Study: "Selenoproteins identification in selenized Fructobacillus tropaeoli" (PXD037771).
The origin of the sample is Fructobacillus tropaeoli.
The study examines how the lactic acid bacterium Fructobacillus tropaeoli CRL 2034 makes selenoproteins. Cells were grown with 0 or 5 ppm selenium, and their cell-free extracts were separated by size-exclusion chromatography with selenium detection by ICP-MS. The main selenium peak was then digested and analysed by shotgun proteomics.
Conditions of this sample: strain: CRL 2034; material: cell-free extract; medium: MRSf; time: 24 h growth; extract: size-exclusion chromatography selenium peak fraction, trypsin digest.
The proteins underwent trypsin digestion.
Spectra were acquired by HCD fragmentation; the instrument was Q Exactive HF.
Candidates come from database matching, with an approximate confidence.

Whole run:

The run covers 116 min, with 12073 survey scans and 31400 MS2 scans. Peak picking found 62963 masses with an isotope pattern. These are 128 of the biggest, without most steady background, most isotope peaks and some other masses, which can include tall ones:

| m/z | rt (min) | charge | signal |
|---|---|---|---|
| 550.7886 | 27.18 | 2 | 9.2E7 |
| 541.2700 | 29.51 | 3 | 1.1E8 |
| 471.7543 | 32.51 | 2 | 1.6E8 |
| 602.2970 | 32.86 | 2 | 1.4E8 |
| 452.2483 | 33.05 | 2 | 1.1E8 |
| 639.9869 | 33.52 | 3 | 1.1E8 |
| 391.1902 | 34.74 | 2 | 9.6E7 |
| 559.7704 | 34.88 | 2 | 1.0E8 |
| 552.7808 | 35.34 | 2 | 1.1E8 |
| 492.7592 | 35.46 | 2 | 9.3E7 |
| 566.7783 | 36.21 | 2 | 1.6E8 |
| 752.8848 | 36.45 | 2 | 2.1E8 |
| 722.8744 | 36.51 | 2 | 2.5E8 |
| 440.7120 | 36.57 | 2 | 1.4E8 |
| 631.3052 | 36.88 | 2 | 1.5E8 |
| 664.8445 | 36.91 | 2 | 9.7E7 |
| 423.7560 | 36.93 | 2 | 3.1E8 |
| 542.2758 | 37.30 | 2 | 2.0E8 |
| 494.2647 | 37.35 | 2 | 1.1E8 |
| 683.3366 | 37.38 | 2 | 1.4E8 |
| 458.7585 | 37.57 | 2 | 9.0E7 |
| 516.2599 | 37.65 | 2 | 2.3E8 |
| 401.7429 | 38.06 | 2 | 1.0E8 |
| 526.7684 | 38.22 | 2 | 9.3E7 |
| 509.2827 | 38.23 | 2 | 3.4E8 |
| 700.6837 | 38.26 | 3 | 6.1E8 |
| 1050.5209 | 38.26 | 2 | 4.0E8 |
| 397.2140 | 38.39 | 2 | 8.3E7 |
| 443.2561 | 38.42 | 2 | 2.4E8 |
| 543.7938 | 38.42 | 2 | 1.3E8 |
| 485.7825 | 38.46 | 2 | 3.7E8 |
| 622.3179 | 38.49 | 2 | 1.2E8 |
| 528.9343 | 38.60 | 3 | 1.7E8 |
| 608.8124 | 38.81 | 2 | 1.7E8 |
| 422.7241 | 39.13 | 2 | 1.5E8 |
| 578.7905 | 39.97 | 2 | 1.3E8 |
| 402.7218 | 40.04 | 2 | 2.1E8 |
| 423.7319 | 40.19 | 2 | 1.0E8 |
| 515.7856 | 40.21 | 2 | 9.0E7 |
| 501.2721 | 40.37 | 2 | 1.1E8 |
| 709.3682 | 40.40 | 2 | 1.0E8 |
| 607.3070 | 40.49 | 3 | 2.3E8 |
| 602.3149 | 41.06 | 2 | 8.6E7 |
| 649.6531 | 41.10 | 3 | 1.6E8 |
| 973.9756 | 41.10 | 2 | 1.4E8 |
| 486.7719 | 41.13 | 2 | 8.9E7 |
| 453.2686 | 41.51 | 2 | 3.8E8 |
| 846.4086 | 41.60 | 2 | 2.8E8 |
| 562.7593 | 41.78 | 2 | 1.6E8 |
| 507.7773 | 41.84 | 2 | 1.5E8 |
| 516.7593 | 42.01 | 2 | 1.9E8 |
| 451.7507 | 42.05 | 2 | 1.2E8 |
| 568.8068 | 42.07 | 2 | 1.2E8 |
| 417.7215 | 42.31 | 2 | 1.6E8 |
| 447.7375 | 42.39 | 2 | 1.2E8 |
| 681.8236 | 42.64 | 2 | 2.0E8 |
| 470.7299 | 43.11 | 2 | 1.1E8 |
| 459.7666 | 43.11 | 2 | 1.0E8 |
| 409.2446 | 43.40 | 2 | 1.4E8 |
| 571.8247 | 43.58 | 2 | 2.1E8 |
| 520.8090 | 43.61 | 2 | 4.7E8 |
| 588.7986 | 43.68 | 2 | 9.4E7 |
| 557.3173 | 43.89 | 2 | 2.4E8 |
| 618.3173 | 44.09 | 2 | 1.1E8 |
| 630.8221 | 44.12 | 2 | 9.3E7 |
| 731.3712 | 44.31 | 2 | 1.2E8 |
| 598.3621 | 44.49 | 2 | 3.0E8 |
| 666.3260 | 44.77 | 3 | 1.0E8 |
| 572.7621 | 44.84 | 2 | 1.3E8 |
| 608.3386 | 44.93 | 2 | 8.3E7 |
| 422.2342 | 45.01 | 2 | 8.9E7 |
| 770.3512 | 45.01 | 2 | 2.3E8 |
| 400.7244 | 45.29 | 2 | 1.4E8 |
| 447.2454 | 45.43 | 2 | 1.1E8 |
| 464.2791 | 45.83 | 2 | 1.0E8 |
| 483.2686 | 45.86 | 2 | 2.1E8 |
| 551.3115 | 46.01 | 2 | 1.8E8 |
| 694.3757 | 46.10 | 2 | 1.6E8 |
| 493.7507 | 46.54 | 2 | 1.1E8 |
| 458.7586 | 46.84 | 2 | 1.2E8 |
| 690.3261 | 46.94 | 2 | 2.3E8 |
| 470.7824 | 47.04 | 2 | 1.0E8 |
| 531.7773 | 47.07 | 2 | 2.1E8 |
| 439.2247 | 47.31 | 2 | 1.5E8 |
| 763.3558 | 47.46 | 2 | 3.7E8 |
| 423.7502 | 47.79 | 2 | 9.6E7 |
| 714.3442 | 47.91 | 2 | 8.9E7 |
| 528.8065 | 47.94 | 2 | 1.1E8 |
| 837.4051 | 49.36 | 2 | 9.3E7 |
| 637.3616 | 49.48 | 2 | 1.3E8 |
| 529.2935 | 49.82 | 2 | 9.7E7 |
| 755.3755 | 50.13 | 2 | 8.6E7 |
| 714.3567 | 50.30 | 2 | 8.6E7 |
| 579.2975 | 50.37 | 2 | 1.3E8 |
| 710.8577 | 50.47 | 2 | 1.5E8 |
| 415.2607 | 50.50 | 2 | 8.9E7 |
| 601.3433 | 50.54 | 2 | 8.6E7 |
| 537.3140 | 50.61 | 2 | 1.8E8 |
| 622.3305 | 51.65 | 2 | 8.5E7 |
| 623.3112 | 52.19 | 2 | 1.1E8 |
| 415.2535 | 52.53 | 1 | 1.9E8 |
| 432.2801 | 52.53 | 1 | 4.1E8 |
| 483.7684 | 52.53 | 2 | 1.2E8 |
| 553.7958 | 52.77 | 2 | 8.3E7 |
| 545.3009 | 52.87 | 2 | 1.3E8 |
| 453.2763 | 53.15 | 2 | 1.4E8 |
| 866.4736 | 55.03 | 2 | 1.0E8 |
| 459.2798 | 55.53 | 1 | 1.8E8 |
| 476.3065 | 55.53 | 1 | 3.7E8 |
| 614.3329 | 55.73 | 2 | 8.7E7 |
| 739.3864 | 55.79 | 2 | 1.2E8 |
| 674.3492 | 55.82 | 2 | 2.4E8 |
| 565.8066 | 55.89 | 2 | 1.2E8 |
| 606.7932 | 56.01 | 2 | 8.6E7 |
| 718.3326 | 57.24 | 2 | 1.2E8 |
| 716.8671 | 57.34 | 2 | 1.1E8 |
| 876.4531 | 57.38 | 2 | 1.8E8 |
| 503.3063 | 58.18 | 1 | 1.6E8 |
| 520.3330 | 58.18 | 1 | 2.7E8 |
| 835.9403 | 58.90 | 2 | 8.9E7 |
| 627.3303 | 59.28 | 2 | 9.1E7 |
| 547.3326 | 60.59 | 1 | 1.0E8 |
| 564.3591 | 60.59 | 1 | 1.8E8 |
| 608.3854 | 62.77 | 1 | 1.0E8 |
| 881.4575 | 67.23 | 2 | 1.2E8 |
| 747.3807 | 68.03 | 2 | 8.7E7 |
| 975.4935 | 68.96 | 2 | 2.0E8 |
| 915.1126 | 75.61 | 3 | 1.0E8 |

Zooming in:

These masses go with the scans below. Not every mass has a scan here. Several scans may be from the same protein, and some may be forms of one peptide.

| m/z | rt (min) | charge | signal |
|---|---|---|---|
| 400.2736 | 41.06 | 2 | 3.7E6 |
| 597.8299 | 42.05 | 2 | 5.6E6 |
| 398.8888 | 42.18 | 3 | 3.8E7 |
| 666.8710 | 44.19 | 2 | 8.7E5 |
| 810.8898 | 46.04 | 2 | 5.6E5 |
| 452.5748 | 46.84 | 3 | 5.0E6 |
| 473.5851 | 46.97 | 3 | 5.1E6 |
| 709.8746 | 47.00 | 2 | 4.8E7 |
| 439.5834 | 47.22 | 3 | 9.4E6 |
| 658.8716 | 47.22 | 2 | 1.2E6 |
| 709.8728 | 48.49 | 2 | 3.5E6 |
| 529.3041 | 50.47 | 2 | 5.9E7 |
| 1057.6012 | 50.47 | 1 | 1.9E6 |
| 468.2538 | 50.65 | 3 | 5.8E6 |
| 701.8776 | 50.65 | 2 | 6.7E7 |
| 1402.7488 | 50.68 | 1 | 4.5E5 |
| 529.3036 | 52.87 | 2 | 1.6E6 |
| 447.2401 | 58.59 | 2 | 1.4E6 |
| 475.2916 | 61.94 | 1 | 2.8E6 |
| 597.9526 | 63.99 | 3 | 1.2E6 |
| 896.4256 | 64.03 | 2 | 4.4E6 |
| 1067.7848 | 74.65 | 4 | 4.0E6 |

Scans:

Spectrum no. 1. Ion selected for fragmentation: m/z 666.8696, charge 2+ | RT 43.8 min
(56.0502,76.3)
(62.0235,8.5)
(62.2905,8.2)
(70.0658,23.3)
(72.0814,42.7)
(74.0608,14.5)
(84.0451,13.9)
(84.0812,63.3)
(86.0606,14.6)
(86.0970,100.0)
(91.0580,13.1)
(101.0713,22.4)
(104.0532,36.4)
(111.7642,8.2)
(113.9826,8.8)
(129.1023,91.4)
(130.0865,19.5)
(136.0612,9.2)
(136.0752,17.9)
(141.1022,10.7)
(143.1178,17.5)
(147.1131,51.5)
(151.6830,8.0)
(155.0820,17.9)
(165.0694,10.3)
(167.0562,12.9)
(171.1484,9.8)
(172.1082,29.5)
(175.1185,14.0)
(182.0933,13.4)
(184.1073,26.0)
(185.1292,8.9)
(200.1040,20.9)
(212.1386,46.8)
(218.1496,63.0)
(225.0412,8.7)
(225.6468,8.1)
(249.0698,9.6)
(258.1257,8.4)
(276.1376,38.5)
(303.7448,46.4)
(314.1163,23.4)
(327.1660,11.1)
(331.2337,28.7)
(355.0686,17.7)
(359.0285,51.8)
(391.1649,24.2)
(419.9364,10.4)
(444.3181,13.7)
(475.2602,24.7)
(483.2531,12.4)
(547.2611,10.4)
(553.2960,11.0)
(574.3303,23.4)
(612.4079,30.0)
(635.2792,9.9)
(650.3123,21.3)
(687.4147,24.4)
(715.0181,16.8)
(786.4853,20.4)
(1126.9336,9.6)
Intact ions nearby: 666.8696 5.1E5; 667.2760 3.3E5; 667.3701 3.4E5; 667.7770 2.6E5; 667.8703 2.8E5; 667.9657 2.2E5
Suggested sequence: M(ox)KDGVVLVNVSR [99%]
Matched peaks:
86.0970: imm. L/I
84.0812: imm. K-NH3
212.1386: b2-CH4SO
72.0814: imm. V
276.1376: b2
104.0532: imm. M
475.2602: y4
687.4147: y6
391.1649: b3
574.3303: y5
786.4853: y7
175.1185: y1
483.2531: b5-CH4SO
327.1660: b3-CH4SO
547.2611: b5
258.1257: b2-H2O

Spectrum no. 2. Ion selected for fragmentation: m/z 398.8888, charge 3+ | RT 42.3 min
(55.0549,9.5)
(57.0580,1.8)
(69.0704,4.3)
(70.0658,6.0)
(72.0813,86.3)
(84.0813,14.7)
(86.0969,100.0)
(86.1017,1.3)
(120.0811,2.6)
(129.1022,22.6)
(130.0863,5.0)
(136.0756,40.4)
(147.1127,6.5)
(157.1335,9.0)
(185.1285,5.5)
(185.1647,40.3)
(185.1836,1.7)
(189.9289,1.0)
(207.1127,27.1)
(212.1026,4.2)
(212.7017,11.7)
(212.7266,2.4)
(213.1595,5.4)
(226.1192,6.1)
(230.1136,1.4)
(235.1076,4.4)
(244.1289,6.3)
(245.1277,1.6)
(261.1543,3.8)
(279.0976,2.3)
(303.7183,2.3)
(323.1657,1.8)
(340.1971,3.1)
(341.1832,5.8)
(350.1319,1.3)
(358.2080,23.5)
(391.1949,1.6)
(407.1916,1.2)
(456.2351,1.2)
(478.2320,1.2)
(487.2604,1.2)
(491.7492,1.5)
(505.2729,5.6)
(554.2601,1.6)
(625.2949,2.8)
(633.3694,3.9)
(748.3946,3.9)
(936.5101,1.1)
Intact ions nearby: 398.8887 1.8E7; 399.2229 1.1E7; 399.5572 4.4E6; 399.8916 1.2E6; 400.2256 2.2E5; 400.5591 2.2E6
Suggested sequence: VIAYDKFPNK [99%]
Matched peaks:
86.0969: imm. L/I
72.0813: imm. V
136.0756: imm. Y
185.1647: a2
207.1127: AY-CO internal
358.2080: y3
129.1022: y1-H2O
84.0813: imm. K-NH3
157.1335: IA-CO internal
147.1127: y1
244.1289: y2-NH3
70.0658: imm. P
341.1832: y3-NH3
505.2729: y4
185.1285: IA internal
213.1595: b2
130.0863: y1-NH3
235.1076: AY internal
212.1026: PN internal
748.3946: y6
633.3694: y5
261.1543: y2
340.1971: y3-H2O
120.0811: imm. F
279.0976: YD internal
391.1949: DKF internal
554.2601: YDKF internal
245.1277: FP internal
491.7492: y8^2+
350.1319: AYD internal
407.1916: YDK internal
456.2351: y7^2+

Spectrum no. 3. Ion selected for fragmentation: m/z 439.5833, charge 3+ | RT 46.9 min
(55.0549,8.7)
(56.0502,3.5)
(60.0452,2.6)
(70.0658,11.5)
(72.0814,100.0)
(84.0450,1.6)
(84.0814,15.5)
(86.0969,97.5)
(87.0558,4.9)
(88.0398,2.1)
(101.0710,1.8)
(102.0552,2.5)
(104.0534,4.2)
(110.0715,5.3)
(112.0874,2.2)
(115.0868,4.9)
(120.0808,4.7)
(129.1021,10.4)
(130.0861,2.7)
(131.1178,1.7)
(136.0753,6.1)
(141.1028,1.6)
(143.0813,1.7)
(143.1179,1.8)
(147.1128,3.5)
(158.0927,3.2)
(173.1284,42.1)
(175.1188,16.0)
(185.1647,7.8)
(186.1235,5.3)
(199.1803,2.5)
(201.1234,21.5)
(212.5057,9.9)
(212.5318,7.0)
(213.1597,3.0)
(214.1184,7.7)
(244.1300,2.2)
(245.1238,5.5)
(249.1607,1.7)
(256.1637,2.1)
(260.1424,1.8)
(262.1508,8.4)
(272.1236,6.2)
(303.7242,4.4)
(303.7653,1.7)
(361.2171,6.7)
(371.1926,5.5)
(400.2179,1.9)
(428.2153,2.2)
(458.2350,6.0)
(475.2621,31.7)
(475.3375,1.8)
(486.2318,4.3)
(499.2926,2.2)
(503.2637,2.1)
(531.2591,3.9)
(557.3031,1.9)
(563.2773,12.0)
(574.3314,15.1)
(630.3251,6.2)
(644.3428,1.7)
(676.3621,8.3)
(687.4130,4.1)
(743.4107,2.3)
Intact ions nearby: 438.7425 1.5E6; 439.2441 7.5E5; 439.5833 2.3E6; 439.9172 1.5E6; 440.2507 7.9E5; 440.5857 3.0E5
Relative to scan 1, this peptide measures about 16.00 Da lighter. Shared peaks include scan 1's y1, y4, y5 and y6. Moved by the same mass: that scan's b2 to 260.1424, b5 to 531.2591.
Suggested sequence: MKDGVVLVNVSR [99%]
Matched peaks:
72.0814: imm. V
86.0969: imm. L/I
475.2621: y4
175.1188: y1
84.0814: imm. K-NH3
574.3314: y5
262.1508: y2
185.1647: VL-CO internal
214.1184: VN internal
361.2171: y3
272.1236: DGV internal
630.3251: b6
458.2350: y4-NH3
245.1238: y2-NH3
371.1926: DGVV internal
186.1235: VN-CO internal
87.0558: imm. N
104.0534: imm. M
687.4130: y6
531.2591: b5
158.0927: y1-NH3
213.1597: VL internal
60.0452: imm. S
743.4107: b7
112.0874: imm. R-NH3
244.1300: KD internal
256.1637: GVV internal
88.0398: imm. D
503.2637: a5
557.3031: y5-NH3
400.2179: KDGV internal
260.1424: b2

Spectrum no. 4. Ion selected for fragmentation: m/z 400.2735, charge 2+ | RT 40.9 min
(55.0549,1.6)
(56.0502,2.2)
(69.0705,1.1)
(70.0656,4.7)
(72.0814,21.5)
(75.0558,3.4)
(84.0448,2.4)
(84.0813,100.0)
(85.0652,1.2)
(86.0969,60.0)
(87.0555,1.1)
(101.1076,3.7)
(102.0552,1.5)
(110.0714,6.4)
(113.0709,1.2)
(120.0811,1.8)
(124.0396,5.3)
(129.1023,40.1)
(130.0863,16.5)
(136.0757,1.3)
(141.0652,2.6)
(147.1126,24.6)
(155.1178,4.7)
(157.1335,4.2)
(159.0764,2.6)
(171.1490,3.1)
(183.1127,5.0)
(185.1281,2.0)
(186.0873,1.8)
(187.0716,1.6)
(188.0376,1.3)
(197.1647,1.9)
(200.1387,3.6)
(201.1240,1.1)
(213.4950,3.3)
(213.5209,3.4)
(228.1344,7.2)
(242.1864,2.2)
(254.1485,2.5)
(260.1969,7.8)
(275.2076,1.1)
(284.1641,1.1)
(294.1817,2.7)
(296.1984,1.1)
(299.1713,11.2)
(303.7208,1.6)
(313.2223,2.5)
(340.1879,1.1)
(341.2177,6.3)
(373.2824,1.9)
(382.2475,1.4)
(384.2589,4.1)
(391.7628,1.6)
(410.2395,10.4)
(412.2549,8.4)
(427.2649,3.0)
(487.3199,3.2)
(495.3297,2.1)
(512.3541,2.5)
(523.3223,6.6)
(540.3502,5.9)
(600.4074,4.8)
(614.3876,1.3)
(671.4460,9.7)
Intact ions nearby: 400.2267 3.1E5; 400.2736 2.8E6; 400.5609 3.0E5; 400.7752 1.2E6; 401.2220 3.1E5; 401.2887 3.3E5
Suggested sequence: KAINILK [99%]
Matched peaks:
84.0813: imm. K-NH3
86.0969: imm. L/I
129.1023: y1-H2O
147.1126: y1
130.0863: y1-NH3
299.1713: AIN internal
410.2395: b4-NH3
671.4460: y6
412.2549: AINI internal
260.1969: y2
523.3223: b5-NH3
341.2177: INI internal
540.3502: b5
183.1127: b2-NH3
600.4074: y5
101.1076: a1
200.1387: b2
487.3199: y4
427.2649: b4
512.3541: a5
313.2223: b3
242.1864: y2-H2O
373.2824: y3
391.7628: prec-NH3^2+
296.1984: b3-NH3
87.0555: imm. N

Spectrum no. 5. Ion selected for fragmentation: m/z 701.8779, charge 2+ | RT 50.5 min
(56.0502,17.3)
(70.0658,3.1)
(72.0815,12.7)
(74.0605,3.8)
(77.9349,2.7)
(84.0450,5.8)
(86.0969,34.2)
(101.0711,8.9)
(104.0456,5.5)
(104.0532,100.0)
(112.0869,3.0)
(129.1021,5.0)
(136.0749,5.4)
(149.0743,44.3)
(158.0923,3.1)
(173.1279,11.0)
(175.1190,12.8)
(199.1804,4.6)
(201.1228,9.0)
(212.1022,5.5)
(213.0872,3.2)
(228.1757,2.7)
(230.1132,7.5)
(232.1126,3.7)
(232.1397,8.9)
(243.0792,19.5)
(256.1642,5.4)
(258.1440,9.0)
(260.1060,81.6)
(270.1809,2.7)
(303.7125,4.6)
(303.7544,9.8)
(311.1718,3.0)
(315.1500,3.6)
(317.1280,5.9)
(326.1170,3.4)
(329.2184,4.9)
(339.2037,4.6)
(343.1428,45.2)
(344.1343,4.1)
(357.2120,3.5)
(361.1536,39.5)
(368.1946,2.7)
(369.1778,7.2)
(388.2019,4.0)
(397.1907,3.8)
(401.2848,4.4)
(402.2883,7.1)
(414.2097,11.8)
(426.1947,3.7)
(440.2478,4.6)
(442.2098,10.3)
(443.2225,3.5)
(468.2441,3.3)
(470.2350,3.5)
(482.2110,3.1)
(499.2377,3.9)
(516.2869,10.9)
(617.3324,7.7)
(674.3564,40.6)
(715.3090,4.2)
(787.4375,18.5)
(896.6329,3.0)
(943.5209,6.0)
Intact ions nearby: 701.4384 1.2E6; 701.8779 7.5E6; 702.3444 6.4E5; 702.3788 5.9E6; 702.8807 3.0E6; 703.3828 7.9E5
Suggested sequence: MQTVGVIGTGNIGR [99%]
Matched peaks:
104.0532: imm. M
260.1060: b2
343.1428: b3-H2O
674.3564: y7
361.1536: b3
86.0969: imm. L/I
243.0792: b2-NH3
787.4375: y8
175.1190: y1
72.0815: imm. V
173.1279: TV-CO internal
516.2869: y5
442.2098: b4-H2O
201.1228: TV internal
258.1440: TVG internal
101.0711: imm. Q
232.1397: y2
617.3324: y6
230.1132: QT internal
943.5209: y10
84.0450: imm. Q-NH3
212.1022: QT-H2O internal
256.1642: VGV internal
499.2377: b5-H2O
74.0605: imm. T
232.1126: a2
357.2120: TVGV internal
158.0923: y1-NH3
112.0869: imm. R-NH3
270.1809: GVI internal

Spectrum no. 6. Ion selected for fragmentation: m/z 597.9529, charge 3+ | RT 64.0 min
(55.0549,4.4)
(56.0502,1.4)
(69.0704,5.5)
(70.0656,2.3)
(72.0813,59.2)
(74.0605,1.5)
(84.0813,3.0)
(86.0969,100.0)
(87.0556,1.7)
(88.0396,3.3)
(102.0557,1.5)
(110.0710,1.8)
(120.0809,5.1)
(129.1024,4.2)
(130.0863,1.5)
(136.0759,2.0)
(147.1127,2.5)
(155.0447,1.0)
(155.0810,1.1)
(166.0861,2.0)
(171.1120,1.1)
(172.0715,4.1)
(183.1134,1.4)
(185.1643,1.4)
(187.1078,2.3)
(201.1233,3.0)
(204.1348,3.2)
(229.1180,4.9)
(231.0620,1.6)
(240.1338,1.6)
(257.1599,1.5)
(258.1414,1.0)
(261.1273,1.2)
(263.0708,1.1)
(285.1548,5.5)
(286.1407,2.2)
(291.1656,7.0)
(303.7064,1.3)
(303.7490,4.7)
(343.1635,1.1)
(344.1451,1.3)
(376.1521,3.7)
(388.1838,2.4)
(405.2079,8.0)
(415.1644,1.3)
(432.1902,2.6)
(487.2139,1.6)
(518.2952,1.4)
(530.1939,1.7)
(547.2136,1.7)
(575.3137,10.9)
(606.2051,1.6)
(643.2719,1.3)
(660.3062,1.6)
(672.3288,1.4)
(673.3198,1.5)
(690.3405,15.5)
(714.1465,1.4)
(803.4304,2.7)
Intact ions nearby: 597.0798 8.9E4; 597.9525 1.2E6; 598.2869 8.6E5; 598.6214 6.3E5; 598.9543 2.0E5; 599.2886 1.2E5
Suggested sequence: GNLM(ox)DIDDVIDGLNSGK [99%]
Matched peaks:
86.0969: imm. L/I
72.0813: imm. V
690.3405: y7
575.3137: y6
405.2079: y4
291.1656: y3
285.1548: b3
229.1180: DI internal
129.1024: y1-H2O
172.0715: b2
376.1521: LM(ox)D internal
88.0396: imm. D
204.1348: y2
201.1233: DI-CO internal
84.0813: imm. K-NH3
803.4304: y8
432.1902: b4
147.1127: y1
388.1838: y4-NH3
187.1078: y2-NH3
286.1407: IDG internal
87.0556: imm. N
530.1939: b5-NH3
547.2136: b5
231.0620: DD internal
660.3062: b6
74.0605: y1^2+
257.1599: a3
130.0863: y1-NH3
673.3198: y7-NH3
672.3288: y7-H2O
518.2952: y5
643.2719: b6-NH3
344.1451: DID internal
415.1644: b4-NH3
261.1273: LM(ox) internal
263.0708: M(ox)D internal
171.1120: GL internal
155.0447: b2-NH3

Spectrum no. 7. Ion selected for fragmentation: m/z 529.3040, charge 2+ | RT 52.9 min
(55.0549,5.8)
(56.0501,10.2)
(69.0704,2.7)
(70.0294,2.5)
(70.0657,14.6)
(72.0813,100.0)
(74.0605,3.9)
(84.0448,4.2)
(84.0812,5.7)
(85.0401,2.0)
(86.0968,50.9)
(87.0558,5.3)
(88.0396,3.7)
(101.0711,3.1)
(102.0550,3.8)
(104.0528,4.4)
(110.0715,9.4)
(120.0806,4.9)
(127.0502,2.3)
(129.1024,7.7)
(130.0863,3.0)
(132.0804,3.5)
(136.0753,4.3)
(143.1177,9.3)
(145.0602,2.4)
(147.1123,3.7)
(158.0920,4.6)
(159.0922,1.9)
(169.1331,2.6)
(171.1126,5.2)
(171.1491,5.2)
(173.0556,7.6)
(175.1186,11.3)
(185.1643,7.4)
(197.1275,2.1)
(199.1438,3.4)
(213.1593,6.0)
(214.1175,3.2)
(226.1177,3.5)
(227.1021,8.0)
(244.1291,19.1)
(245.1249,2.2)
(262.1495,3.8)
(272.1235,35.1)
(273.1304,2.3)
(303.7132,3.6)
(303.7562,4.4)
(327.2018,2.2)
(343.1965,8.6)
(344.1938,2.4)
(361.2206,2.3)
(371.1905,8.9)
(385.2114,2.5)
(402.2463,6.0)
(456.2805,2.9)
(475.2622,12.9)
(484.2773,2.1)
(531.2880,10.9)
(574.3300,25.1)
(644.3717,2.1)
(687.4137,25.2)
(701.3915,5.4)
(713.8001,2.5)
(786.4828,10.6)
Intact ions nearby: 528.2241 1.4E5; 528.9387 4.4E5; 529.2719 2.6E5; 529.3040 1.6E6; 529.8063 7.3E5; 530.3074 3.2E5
Compared with scan 3, this peptide measures about 259.13 Da lighter. Recurring here: that scan's y1, y2, y3, y4, y5 and y6. Moved by the same mass: that scan's b5 to 272.1235 (b3 here), b6 to 371.1905 (b4 here), b7 to 484.2773 (b5 here).
Suggested sequence: DGVVLVNVSR [99%]
Matched peaks:
72.0813: imm. V
86.0968: imm. L/I
272.1235: b3
687.4137: y6
574.3300: y5
244.1291: a3
475.2622: y4
175.1186: y1
786.4828: y7
371.1905: b4
343.1965: a4
173.0556: b2
185.1643: VL-CO internal
213.1593: VL internal
87.0558: imm. N
171.1491: VV-CO internal
158.0920: y1-NH3
262.1495: y2
88.0396: a1
199.1438: VV internal
214.1175: VN internal
456.2805: a5
344.1938: y3-NH3
145.0602: a2
361.2206: y3
327.2018: LVN internal
245.1249: y2-NH3
484.2773: b5

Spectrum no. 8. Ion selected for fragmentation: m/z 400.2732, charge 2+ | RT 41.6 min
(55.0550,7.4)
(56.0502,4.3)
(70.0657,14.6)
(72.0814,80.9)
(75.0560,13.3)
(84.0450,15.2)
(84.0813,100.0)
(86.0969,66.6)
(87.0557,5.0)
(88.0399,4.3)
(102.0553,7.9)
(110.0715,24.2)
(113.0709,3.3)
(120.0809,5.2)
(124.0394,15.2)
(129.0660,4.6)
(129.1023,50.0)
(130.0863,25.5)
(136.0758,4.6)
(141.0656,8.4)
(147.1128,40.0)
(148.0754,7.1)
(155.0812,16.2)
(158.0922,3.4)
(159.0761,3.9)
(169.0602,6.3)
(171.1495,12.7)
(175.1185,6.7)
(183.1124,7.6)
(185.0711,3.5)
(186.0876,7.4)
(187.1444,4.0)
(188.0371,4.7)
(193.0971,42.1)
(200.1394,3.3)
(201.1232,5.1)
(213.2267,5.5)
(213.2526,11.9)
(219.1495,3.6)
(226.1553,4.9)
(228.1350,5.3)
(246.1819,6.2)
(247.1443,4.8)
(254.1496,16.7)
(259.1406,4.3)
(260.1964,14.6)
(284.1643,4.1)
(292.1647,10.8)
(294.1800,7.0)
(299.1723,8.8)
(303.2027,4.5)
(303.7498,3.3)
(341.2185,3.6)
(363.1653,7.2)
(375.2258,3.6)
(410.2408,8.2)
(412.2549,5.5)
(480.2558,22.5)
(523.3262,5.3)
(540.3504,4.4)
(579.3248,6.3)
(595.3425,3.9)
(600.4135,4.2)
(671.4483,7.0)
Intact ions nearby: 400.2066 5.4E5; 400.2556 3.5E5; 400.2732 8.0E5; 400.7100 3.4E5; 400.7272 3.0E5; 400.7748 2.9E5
The same precursor as scan 4. Shared peaks include that scan's b2, b5, y1, y2, y5 and y6.
Suggested sequence: KAINILK [98%]
Matched peaks:
84.0813: imm. K-NH3
86.0969: imm. L/I
129.1023: y1-H2O
147.1128: y1
130.0863: y1-NH3
260.1964: y2
299.1723: AIN internal
410.2408: b4-NH3
183.1124: b2-NH3
671.4483: y6
412.2549: AINI internal
523.3262: b5-NH3
87.0557: imm. N
540.3504: b5
600.4135: y5
341.2185: INI internal
200.1394: b2

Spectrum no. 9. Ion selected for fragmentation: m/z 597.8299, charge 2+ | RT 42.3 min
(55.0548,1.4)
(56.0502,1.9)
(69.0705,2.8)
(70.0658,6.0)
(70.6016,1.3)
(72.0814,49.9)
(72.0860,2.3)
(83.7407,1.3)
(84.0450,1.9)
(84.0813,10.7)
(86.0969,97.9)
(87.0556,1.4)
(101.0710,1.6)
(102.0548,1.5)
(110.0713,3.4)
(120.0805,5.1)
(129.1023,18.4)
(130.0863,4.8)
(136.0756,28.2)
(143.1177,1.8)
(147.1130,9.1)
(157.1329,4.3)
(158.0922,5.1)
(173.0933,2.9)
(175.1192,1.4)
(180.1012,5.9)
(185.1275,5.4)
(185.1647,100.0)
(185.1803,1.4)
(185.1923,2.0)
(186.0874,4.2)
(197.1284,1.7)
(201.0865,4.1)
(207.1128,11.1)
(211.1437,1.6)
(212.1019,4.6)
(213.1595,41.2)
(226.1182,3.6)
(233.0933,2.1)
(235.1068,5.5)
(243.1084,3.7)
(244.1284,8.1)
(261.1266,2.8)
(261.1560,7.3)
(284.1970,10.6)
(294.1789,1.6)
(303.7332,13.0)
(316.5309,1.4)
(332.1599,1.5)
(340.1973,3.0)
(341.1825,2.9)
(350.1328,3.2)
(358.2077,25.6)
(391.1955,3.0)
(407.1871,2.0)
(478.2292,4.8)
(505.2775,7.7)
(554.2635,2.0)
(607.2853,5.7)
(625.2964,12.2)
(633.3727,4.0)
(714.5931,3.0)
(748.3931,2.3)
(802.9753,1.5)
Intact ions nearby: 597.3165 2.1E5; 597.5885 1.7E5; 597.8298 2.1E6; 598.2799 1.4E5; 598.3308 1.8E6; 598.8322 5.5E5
Same neutral mass as scan 2, in a different charge state and at about the same time. The peaks in common include scan 2's b2, y1, y2, y3, y4, y5 and y6.
Suggested sequence: VIAYDKFPNK [99%]
Matched peaks:
185.1647: a2
86.0969: imm. L/I
72.0814: imm. V
213.1595: b2
136.0756: imm. Y
358.2077: y3
129.1023: y1-H2O
207.1128: AY-CO internal
84.0813: imm. K-NH3
284.1970: b3
147.1130: y1
244.1284: y2-NH3
505.2775: y4
261.1560: y2
70.0658: imm. P
235.1068: AY internal
185.1275: IA internal
120.0805: imm. F
130.0863: y1-NH3
478.2292: AYDK internal
212.1019: PN internal
157.1329: IA-CO internal
633.3727: y5
350.1328: AYD internal
391.1955: DKF internal
340.1973: y3-H2O
341.1825: y3-NH3
748.3931: y6
554.2635: YDKF internal
87.0556: imm. N

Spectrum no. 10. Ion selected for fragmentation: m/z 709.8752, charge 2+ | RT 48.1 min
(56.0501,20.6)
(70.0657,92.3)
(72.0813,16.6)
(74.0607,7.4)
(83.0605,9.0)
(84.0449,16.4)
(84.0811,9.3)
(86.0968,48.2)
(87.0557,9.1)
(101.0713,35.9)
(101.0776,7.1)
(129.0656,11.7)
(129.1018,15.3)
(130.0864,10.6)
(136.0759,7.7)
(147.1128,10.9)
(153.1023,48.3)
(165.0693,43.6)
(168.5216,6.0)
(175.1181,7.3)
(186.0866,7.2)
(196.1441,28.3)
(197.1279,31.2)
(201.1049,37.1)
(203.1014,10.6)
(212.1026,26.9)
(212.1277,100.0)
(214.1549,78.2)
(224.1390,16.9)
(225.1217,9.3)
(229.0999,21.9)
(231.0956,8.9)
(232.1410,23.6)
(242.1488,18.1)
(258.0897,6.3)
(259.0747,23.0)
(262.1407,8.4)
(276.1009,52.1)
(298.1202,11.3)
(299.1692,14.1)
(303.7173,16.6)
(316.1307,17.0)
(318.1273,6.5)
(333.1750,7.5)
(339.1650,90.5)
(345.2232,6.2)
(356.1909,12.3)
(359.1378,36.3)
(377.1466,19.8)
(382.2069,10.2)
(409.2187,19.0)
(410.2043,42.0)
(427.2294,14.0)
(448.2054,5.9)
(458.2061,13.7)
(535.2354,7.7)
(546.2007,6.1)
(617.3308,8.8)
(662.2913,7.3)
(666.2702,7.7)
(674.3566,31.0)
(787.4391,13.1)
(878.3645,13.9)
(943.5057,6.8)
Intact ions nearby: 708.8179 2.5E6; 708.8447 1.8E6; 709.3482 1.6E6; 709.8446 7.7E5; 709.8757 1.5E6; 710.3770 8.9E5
Against scan 5, this peptide measures about 15.99 Da heavier. Shared peaks include that scan's y1, y2, y6, y7 and y8. Moved by the same mass: scan 5's b2 to 276.1009, b3 to 377.1466.
Suggested sequence: M(ox)QTVGVIGTGNIGR [99%]
Matched peaks:
276.1009: b2
86.0968: imm. L/I
359.1378: b3-H2O
101.0713: imm. Q
674.3566: y7
212.1026: b2-CH4SO
232.1410: y2
259.0747: b2-NH3
377.1466: b3
72.0813: imm. V
84.0449: imm. Q-NH3
458.2061: b4-H2O
787.4391: y8
87.0557: imm. N
617.3308: y6
74.0607: imm. T
175.1181: y1
258.0897: b2-H2O
345.2232: y3
Probably mixed in: QINALPNMSDADK, charge 2, m/z 708.84; its peaks: y1 147.1128, b2 242.1488, y2 262.1407, y3 333.1750, b3 356.1909, b4 427.2294, y4 448.2054, y5 535.2354, y6 666.2702

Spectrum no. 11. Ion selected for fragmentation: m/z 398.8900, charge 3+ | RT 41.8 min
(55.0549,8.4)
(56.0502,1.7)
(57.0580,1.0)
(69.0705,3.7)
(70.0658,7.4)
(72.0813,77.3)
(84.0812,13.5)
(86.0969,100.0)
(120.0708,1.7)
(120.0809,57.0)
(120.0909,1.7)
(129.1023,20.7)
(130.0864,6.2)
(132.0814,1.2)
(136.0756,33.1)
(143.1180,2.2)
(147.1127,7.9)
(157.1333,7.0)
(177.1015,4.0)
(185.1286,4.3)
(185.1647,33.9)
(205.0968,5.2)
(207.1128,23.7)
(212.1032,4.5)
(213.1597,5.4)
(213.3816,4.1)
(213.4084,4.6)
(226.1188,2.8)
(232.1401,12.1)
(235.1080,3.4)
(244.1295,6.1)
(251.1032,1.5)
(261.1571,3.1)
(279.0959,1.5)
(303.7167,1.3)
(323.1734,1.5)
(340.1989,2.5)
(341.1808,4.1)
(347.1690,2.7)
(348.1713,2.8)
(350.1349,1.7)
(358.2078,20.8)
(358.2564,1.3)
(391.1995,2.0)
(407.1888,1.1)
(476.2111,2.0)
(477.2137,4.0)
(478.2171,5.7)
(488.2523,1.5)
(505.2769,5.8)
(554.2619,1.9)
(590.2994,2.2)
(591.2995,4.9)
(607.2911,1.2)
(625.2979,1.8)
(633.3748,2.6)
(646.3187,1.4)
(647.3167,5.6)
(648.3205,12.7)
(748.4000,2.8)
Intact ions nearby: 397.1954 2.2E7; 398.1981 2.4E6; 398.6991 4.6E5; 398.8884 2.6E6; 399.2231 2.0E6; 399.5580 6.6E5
The same neutral mass as scan 9, in a different charge state. Shared peaks include that scan's b2, y1, y2, y3, y4, y5 and y6.
Suggested sequence: VIAYDKFPNK [99%]
Matched peaks:
86.0969: imm. L/I
72.0813: imm. V
120.0809: imm. F
185.1647: a2
136.0756: imm. Y
207.1128: AY-CO internal
358.2078: y3
129.1023: y1-H2O
84.0812: imm. K-NH3
147.1127: y1
70.0658: imm. P
157.1333: IA-CO internal
130.0864: y1-NH3
244.1295: y2-NH3
505.2769: y4
213.1597: b2
212.1032: PN internal
185.1286: IA internal
341.1808: y3-NH3
235.1080: AY internal
261.1571: y2
748.4000: y6
633.3748: y5
340.1989: y3-H2O
391.1995: DKF internal
554.2619: YDKF internal
350.1349: AYD internal
279.0959: YD internal
251.1032: YD-CO internal
488.2523: y4-NH3

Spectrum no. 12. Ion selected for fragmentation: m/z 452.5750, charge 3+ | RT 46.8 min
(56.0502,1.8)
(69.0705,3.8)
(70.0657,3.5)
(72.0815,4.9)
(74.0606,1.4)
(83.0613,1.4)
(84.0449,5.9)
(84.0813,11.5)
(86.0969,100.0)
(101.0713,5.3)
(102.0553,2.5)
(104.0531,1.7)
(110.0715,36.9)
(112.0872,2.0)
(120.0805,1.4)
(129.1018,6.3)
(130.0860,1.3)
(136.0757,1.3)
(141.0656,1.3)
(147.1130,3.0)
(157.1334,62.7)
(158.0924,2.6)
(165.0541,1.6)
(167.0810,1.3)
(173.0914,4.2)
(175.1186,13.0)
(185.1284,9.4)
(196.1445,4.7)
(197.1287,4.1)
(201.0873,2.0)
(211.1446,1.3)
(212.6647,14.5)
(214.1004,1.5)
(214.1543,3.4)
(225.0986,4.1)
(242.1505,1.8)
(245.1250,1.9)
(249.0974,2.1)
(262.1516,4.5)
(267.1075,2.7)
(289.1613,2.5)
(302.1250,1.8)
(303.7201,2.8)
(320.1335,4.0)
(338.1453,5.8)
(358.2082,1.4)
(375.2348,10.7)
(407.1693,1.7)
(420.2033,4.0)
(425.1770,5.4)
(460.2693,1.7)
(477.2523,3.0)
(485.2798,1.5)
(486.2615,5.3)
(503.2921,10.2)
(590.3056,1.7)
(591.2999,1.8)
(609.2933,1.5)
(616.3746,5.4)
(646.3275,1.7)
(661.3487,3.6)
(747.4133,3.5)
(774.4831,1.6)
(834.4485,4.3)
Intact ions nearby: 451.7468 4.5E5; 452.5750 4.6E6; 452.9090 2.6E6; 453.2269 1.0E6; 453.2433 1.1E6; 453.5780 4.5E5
Suggested sequence: AIAEHSMIQLSR [99%]
Matched peaks:
86.0969: imm. L/I
157.1334: a2
110.0715: imm. H
175.1186: y1
375.2348: y3
503.2921: y4
185.1284: b2
84.0449: imm. E-H2O
338.1453: AEH internal
616.3746: y5
425.1770: AEHS internal
486.2615: y8^2+
101.0713: imm. Q
262.1516: y2
834.4485: y7
173.0914: AE-CO internal
225.0986: HS internal
320.1335: AEH-H2O internal
747.4133: y6
214.1543: IQ-CO internal
477.2523: y8-H2O^2+
267.1075: EH internal
158.0924: y1-NH3
102.0553: imm. E
249.0974: EH-H2O internal
201.0873: AE internal
112.0872: imm. R-NH3
245.1250: y2-NH3
591.2999: b11^2+
242.1505: IQ internal
104.0531: imm. M
609.2933: b6
485.2798: y4-H2O
358.2082: y3-NH3

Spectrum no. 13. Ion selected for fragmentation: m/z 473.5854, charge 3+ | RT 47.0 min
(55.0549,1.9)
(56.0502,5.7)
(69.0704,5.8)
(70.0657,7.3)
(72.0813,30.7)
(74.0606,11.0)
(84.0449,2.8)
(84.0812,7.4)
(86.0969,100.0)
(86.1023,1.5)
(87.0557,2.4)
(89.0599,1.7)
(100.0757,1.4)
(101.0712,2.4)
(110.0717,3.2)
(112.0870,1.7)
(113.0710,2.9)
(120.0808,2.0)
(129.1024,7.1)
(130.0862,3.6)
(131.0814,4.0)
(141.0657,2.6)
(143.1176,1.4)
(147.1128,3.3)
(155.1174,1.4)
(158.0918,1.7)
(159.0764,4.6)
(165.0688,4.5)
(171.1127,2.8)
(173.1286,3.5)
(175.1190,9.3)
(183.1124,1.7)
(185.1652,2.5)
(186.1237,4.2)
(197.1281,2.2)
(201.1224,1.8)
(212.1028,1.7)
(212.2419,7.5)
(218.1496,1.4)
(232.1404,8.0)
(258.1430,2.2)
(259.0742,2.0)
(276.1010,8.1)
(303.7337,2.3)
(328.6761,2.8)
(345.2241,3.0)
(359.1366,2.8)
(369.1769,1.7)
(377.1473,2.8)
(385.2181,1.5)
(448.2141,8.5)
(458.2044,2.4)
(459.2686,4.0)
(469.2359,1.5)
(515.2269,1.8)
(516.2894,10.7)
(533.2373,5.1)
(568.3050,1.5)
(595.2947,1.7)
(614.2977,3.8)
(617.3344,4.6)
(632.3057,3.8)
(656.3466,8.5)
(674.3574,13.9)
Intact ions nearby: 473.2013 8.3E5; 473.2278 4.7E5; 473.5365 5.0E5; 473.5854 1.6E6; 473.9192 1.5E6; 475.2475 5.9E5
Same neutral mass as scan 10, in a different charge state. Shared peaks include scan 10's b2, b3, y1, y2, y3, y6 and y7.
Suggested sequence: M(ox)QTVGVIGTGNIGR [99%]
Matched peaks:
86.0969: imm. L/I
72.0813: imm. V
674.3574: y7
74.0606: imm. T
516.2894: y5
175.1190: y1
656.3466: y7-H2O
276.1010: b2
232.1404: y2
533.2373: b5
617.3344: y6
159.0764: GT internal
459.2686: y4
131.0814: GT-CO internal
632.3057: b6
614.2977: b6-H2O
173.1286: TV-CO internal
345.2241: y3
328.6761: y7-H2O^2+
84.0449: imm. Q-NH3
377.1473: b3
359.1366: b3-H2O
171.1127: IG internal
141.0657: GT-H2O internal
87.0557: imm. N
101.0712: imm. Q
458.2044: b4-H2O
258.1430: TVG internal
259.0742: b2-NH3
201.1224: TV internal
515.2269: b5-H2O
212.1028: b2-CH4SO
183.1124: TV-H2O internal
158.0918: y1-NH3
112.0870: imm. R-NH3
568.3050: b6-CH4SO
385.2181: y8-H2O^2+
143.1176: IG-CO internal

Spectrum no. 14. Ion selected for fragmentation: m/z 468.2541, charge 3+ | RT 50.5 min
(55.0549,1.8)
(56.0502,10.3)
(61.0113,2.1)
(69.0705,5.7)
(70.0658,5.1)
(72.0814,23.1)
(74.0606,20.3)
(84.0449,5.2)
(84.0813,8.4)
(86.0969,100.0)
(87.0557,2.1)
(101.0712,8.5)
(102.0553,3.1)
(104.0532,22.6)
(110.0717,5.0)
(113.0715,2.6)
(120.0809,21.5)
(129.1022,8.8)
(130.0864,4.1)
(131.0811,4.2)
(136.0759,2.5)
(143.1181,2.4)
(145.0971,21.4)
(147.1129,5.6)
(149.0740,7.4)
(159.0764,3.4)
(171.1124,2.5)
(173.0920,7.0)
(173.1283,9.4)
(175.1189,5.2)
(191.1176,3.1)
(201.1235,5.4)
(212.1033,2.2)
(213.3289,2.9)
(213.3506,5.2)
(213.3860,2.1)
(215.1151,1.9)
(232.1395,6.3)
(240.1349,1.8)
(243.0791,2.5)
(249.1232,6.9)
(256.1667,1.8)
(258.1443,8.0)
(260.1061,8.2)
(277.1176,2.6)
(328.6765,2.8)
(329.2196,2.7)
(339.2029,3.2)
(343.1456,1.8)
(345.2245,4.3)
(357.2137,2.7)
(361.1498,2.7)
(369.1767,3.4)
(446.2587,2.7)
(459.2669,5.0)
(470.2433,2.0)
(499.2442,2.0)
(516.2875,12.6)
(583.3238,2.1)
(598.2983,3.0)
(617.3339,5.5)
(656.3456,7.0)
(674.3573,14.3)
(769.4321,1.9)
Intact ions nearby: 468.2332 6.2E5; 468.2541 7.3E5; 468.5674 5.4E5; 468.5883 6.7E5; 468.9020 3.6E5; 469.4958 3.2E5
The same neutral mass as scan 5, in a different charge state and at about the same time. Shared peaks include that scan's b2, b3, y1, y2, y5, y6 and y7.
Suggested sequence: MQTVGVIGTGNIGR [99%]
Matched peaks:
86.0969: imm. L/I
72.0814: imm. V
104.0532: imm. M
74.0606: imm. T
674.3573: y7
516.2875: y5
173.1283: TV-CO internal
101.0712: imm. Q
260.1061: b2
258.1443: TVG internal
656.3456: y7-H2O
232.1395: y2
617.3339: y6
201.1235: TV internal
84.0449: imm. Q-NH3
175.1189: y1
459.2669: y4
345.2245: y3
131.0811: GT-CO internal
159.0764: GT internal
598.2983: b6-H2O
328.6765: y7-H2O^2+
361.1498: b3
357.2137: TVGV internal
243.0791: b2-NH3
171.1124: IG internal
143.1181: IG-CO internal
87.0557: imm. N
215.1151: y2-NH3
769.4321: y8-H2O
256.1667: VGV internal
240.1349: TVG-H2O internal
343.1456: b3-H2O

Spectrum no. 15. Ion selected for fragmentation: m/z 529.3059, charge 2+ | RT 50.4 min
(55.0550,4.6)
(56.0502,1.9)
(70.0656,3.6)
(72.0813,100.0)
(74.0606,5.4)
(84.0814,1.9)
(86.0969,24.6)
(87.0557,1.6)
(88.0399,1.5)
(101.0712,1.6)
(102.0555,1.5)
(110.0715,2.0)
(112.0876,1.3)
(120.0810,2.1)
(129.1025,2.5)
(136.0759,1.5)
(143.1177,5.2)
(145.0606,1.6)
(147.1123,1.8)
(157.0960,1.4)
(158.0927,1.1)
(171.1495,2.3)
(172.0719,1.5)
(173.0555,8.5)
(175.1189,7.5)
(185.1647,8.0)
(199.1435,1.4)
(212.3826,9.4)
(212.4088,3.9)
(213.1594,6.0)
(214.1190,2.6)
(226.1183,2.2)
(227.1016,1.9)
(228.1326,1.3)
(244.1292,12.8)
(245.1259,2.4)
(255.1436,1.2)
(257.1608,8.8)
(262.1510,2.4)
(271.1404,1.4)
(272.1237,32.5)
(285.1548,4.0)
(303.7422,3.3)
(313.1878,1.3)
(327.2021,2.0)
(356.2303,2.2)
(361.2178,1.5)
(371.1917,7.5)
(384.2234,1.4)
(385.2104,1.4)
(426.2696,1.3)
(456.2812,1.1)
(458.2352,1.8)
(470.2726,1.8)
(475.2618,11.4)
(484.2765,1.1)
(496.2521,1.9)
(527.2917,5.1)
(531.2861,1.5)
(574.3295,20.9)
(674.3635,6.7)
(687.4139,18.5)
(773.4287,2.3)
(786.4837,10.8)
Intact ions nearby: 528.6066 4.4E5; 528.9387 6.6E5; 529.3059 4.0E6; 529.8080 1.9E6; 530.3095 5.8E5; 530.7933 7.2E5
The same precursor as scan 7, but 3 min earlier. Shared peaks include scan 7's b5, y1, y2, y3, y4, y5, y6 and y7.
Suggested sequence: DGVVLVNVSR [99%]
Matched peaks:
72.0813: imm. V
272.1237: b3
86.0969: imm. L/I
574.3295: y5
687.4139: y6
244.1292: a3
475.2618: y4
786.4837: y7
173.0555: b2
185.1647: VL-CO internal
175.1189: y1
371.1917: b4
213.1594: VL internal
214.1190: VN internal
129.1025: GV-CO internal
262.1510: y2
245.1259: y2-NH3
171.1495: VV-CO internal
327.2021: LVN internal
458.2352: y4-NH3
145.0606: a2
87.0557: imm. N
88.0399: a1
361.2178: y3
199.1435: VV internal
157.0960: GV internal
112.0876: imm. R-NH3
313.1878: VNV internal
426.2696: VLVN internal
484.2765: b5
456.2812: a5
158.0927: y1-NH3
Probably mixed in: GGGIVFGPTPR, charge 2, m/z 529.29; its peaks: b3 172.0719, b4 285.1548, b5 384.2234, y4 470.2726, y5 527.2917, y6 674.3635, y7 773.4287

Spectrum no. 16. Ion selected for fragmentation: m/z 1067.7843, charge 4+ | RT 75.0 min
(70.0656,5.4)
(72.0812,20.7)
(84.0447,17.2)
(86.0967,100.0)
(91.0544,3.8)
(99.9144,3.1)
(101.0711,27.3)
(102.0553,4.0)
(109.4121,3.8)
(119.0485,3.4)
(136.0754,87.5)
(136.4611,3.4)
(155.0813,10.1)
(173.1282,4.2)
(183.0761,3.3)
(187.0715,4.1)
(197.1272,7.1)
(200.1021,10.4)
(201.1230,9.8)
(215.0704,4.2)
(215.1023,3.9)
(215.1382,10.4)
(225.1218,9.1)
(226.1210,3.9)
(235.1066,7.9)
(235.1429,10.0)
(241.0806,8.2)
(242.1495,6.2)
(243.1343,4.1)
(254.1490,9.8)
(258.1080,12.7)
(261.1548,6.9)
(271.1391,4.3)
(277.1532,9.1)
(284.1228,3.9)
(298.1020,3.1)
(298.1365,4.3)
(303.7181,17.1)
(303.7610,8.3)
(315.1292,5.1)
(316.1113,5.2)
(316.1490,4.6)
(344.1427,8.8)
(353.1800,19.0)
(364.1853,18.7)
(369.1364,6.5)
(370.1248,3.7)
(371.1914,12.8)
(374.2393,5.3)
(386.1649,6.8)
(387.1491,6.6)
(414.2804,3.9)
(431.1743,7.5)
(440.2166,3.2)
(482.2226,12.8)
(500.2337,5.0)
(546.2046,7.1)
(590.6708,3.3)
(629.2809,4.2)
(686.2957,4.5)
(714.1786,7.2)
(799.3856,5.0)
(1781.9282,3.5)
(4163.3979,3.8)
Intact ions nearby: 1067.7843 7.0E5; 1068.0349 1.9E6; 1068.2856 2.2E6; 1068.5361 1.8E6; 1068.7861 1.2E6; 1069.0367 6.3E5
Suggested sequence: ELQEEGLYVDSLDDLYAQADAISLYVPGVPENHHLINK [60%]
Matched peaks:
86.0967: imm. L/I
136.0754: imm. Y
101.0711: imm. Q
72.0812: imm. V
353.1800: b3-H2O
364.1853: SLY internal
84.0447: imm. E-H2O
482.2226: b4-H2O
371.1914: b3
258.1080: QE internal
200.1021: AQ internal
215.1382: a2
155.0813: PG internal
201.1230: SL internal
254.1490: VPG internal
225.1218: b2-H2O
277.1532: LY internal
344.1427: LDD internal
235.1066: YA internal
431.1743: DSLD internal
197.1272: VP internal
261.1548: y2
386.1649: AQAD internal
387.1491: QEE internal
242.1495: LQ internal
70.0656: imm. P
374.2393: y3
316.1113: EEG internal
315.1292: QAD internal
500.2337: b4
799.3856: b7
316.1490: DSL internal
686.2957: b6
271.1391: AQA internal
298.1365: DSL-H2O internal
173.1282: SL-CO internal
629.2809: b5
243.1343: b2
187.0715: EG internal
102.0553: a1
215.1023: VD internal
440.2166: VPEN internal
298.1020: EEG-H2O internal

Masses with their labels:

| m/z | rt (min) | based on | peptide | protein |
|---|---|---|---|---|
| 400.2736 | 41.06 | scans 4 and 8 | KAINILK | D-lactate dehydrogenase (A0A3F3HFV6) |
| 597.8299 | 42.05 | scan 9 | VIAYDKFPNK | D-lactate dehydrogenase (A0A3F3HFV6) |
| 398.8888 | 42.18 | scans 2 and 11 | VIAYDKFPNK | D-lactate dehydrogenase (A0A3F3HFV6) |
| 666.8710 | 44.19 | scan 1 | M(ox)KDGVVLVNVSR | D-lactate dehydrogenase (A0A3F3HFV6) |
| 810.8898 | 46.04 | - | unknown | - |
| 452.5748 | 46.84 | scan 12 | AIAEHSMIQLSR | D-lactate dehydrogenase (A0A3F3HFV6) |
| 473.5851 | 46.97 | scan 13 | M(ox)QTVGVIGTGNIGR | D-lactate dehydrogenase (A0A3F3HFV6) |
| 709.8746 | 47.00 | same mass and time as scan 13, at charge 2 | M(ox)QTVGVIGTGNIGR | D-lactate dehydrogenase (A0A3F3HFV6) |
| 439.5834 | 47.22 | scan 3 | MKDGVVLVNVSR | D-lactate dehydrogenase (A0A3F3HFV6) |
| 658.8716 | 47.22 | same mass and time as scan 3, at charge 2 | MKDGVVLVNVSR | D-lactate dehydrogenase (A0A3F3HFV6) |
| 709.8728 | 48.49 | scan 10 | M(ox)QTVGVIGTGNIGR | D-lactate dehydrogenase (A0A3F3HFV6) |
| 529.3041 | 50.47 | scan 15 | DGVVLVNVSR | D-lactate dehydrogenase (A0A3F3HFV6) |
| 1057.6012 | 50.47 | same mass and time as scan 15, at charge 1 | DGVVLVNVSR | D-lactate dehydrogenase (A0A3F3HFV6) |
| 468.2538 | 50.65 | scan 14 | MQTVGVIGTGNIGR | D-lactate dehydrogenase (A0A3F3HFV6) |
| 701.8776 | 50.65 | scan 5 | MQTVGVIGTGNIGR | D-lactate dehydrogenase (A0A3F3HFV6) |
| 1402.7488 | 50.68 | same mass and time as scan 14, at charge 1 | MQTVGVIGTGNIGR | D-lactate dehydrogenase (A0A3F3HFV6) |
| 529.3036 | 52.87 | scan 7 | DGVVLVNVSR | D-lactate dehydrogenase (A0A3F3HFV6) |
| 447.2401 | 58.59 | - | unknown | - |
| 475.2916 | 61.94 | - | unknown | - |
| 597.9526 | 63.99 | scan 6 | GNLM(ox)DIDDVIDGLNSGK | D-lactate dehydrogenase (A0A3F3HFV6) |
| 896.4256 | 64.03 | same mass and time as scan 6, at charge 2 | GNLM(ox)DIDDVIDGLNSGK | D-lactate dehydrogenase (A0A3F3HFV6) |
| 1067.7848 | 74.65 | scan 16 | ELQEEGLYVDSLDDLYAQADAISLYVPGVPENHHLINK (uncertain) | D-lactate dehydrogenase (A0A3F3HFV6), if the peptide is right |

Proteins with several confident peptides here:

- Scans 1, 2, 3, 4, 5, 6, 7, 8, 9, 10, 11, 12, 13, 14 and 15: 7 peptides of D-lactate dehydrogenase (FTRO_0060350, A0A3F3HFV6). These scans cover residues 105-116, 145-165, 171-180 and 224-252 of its 331 residues. Scan 16 may belong here too.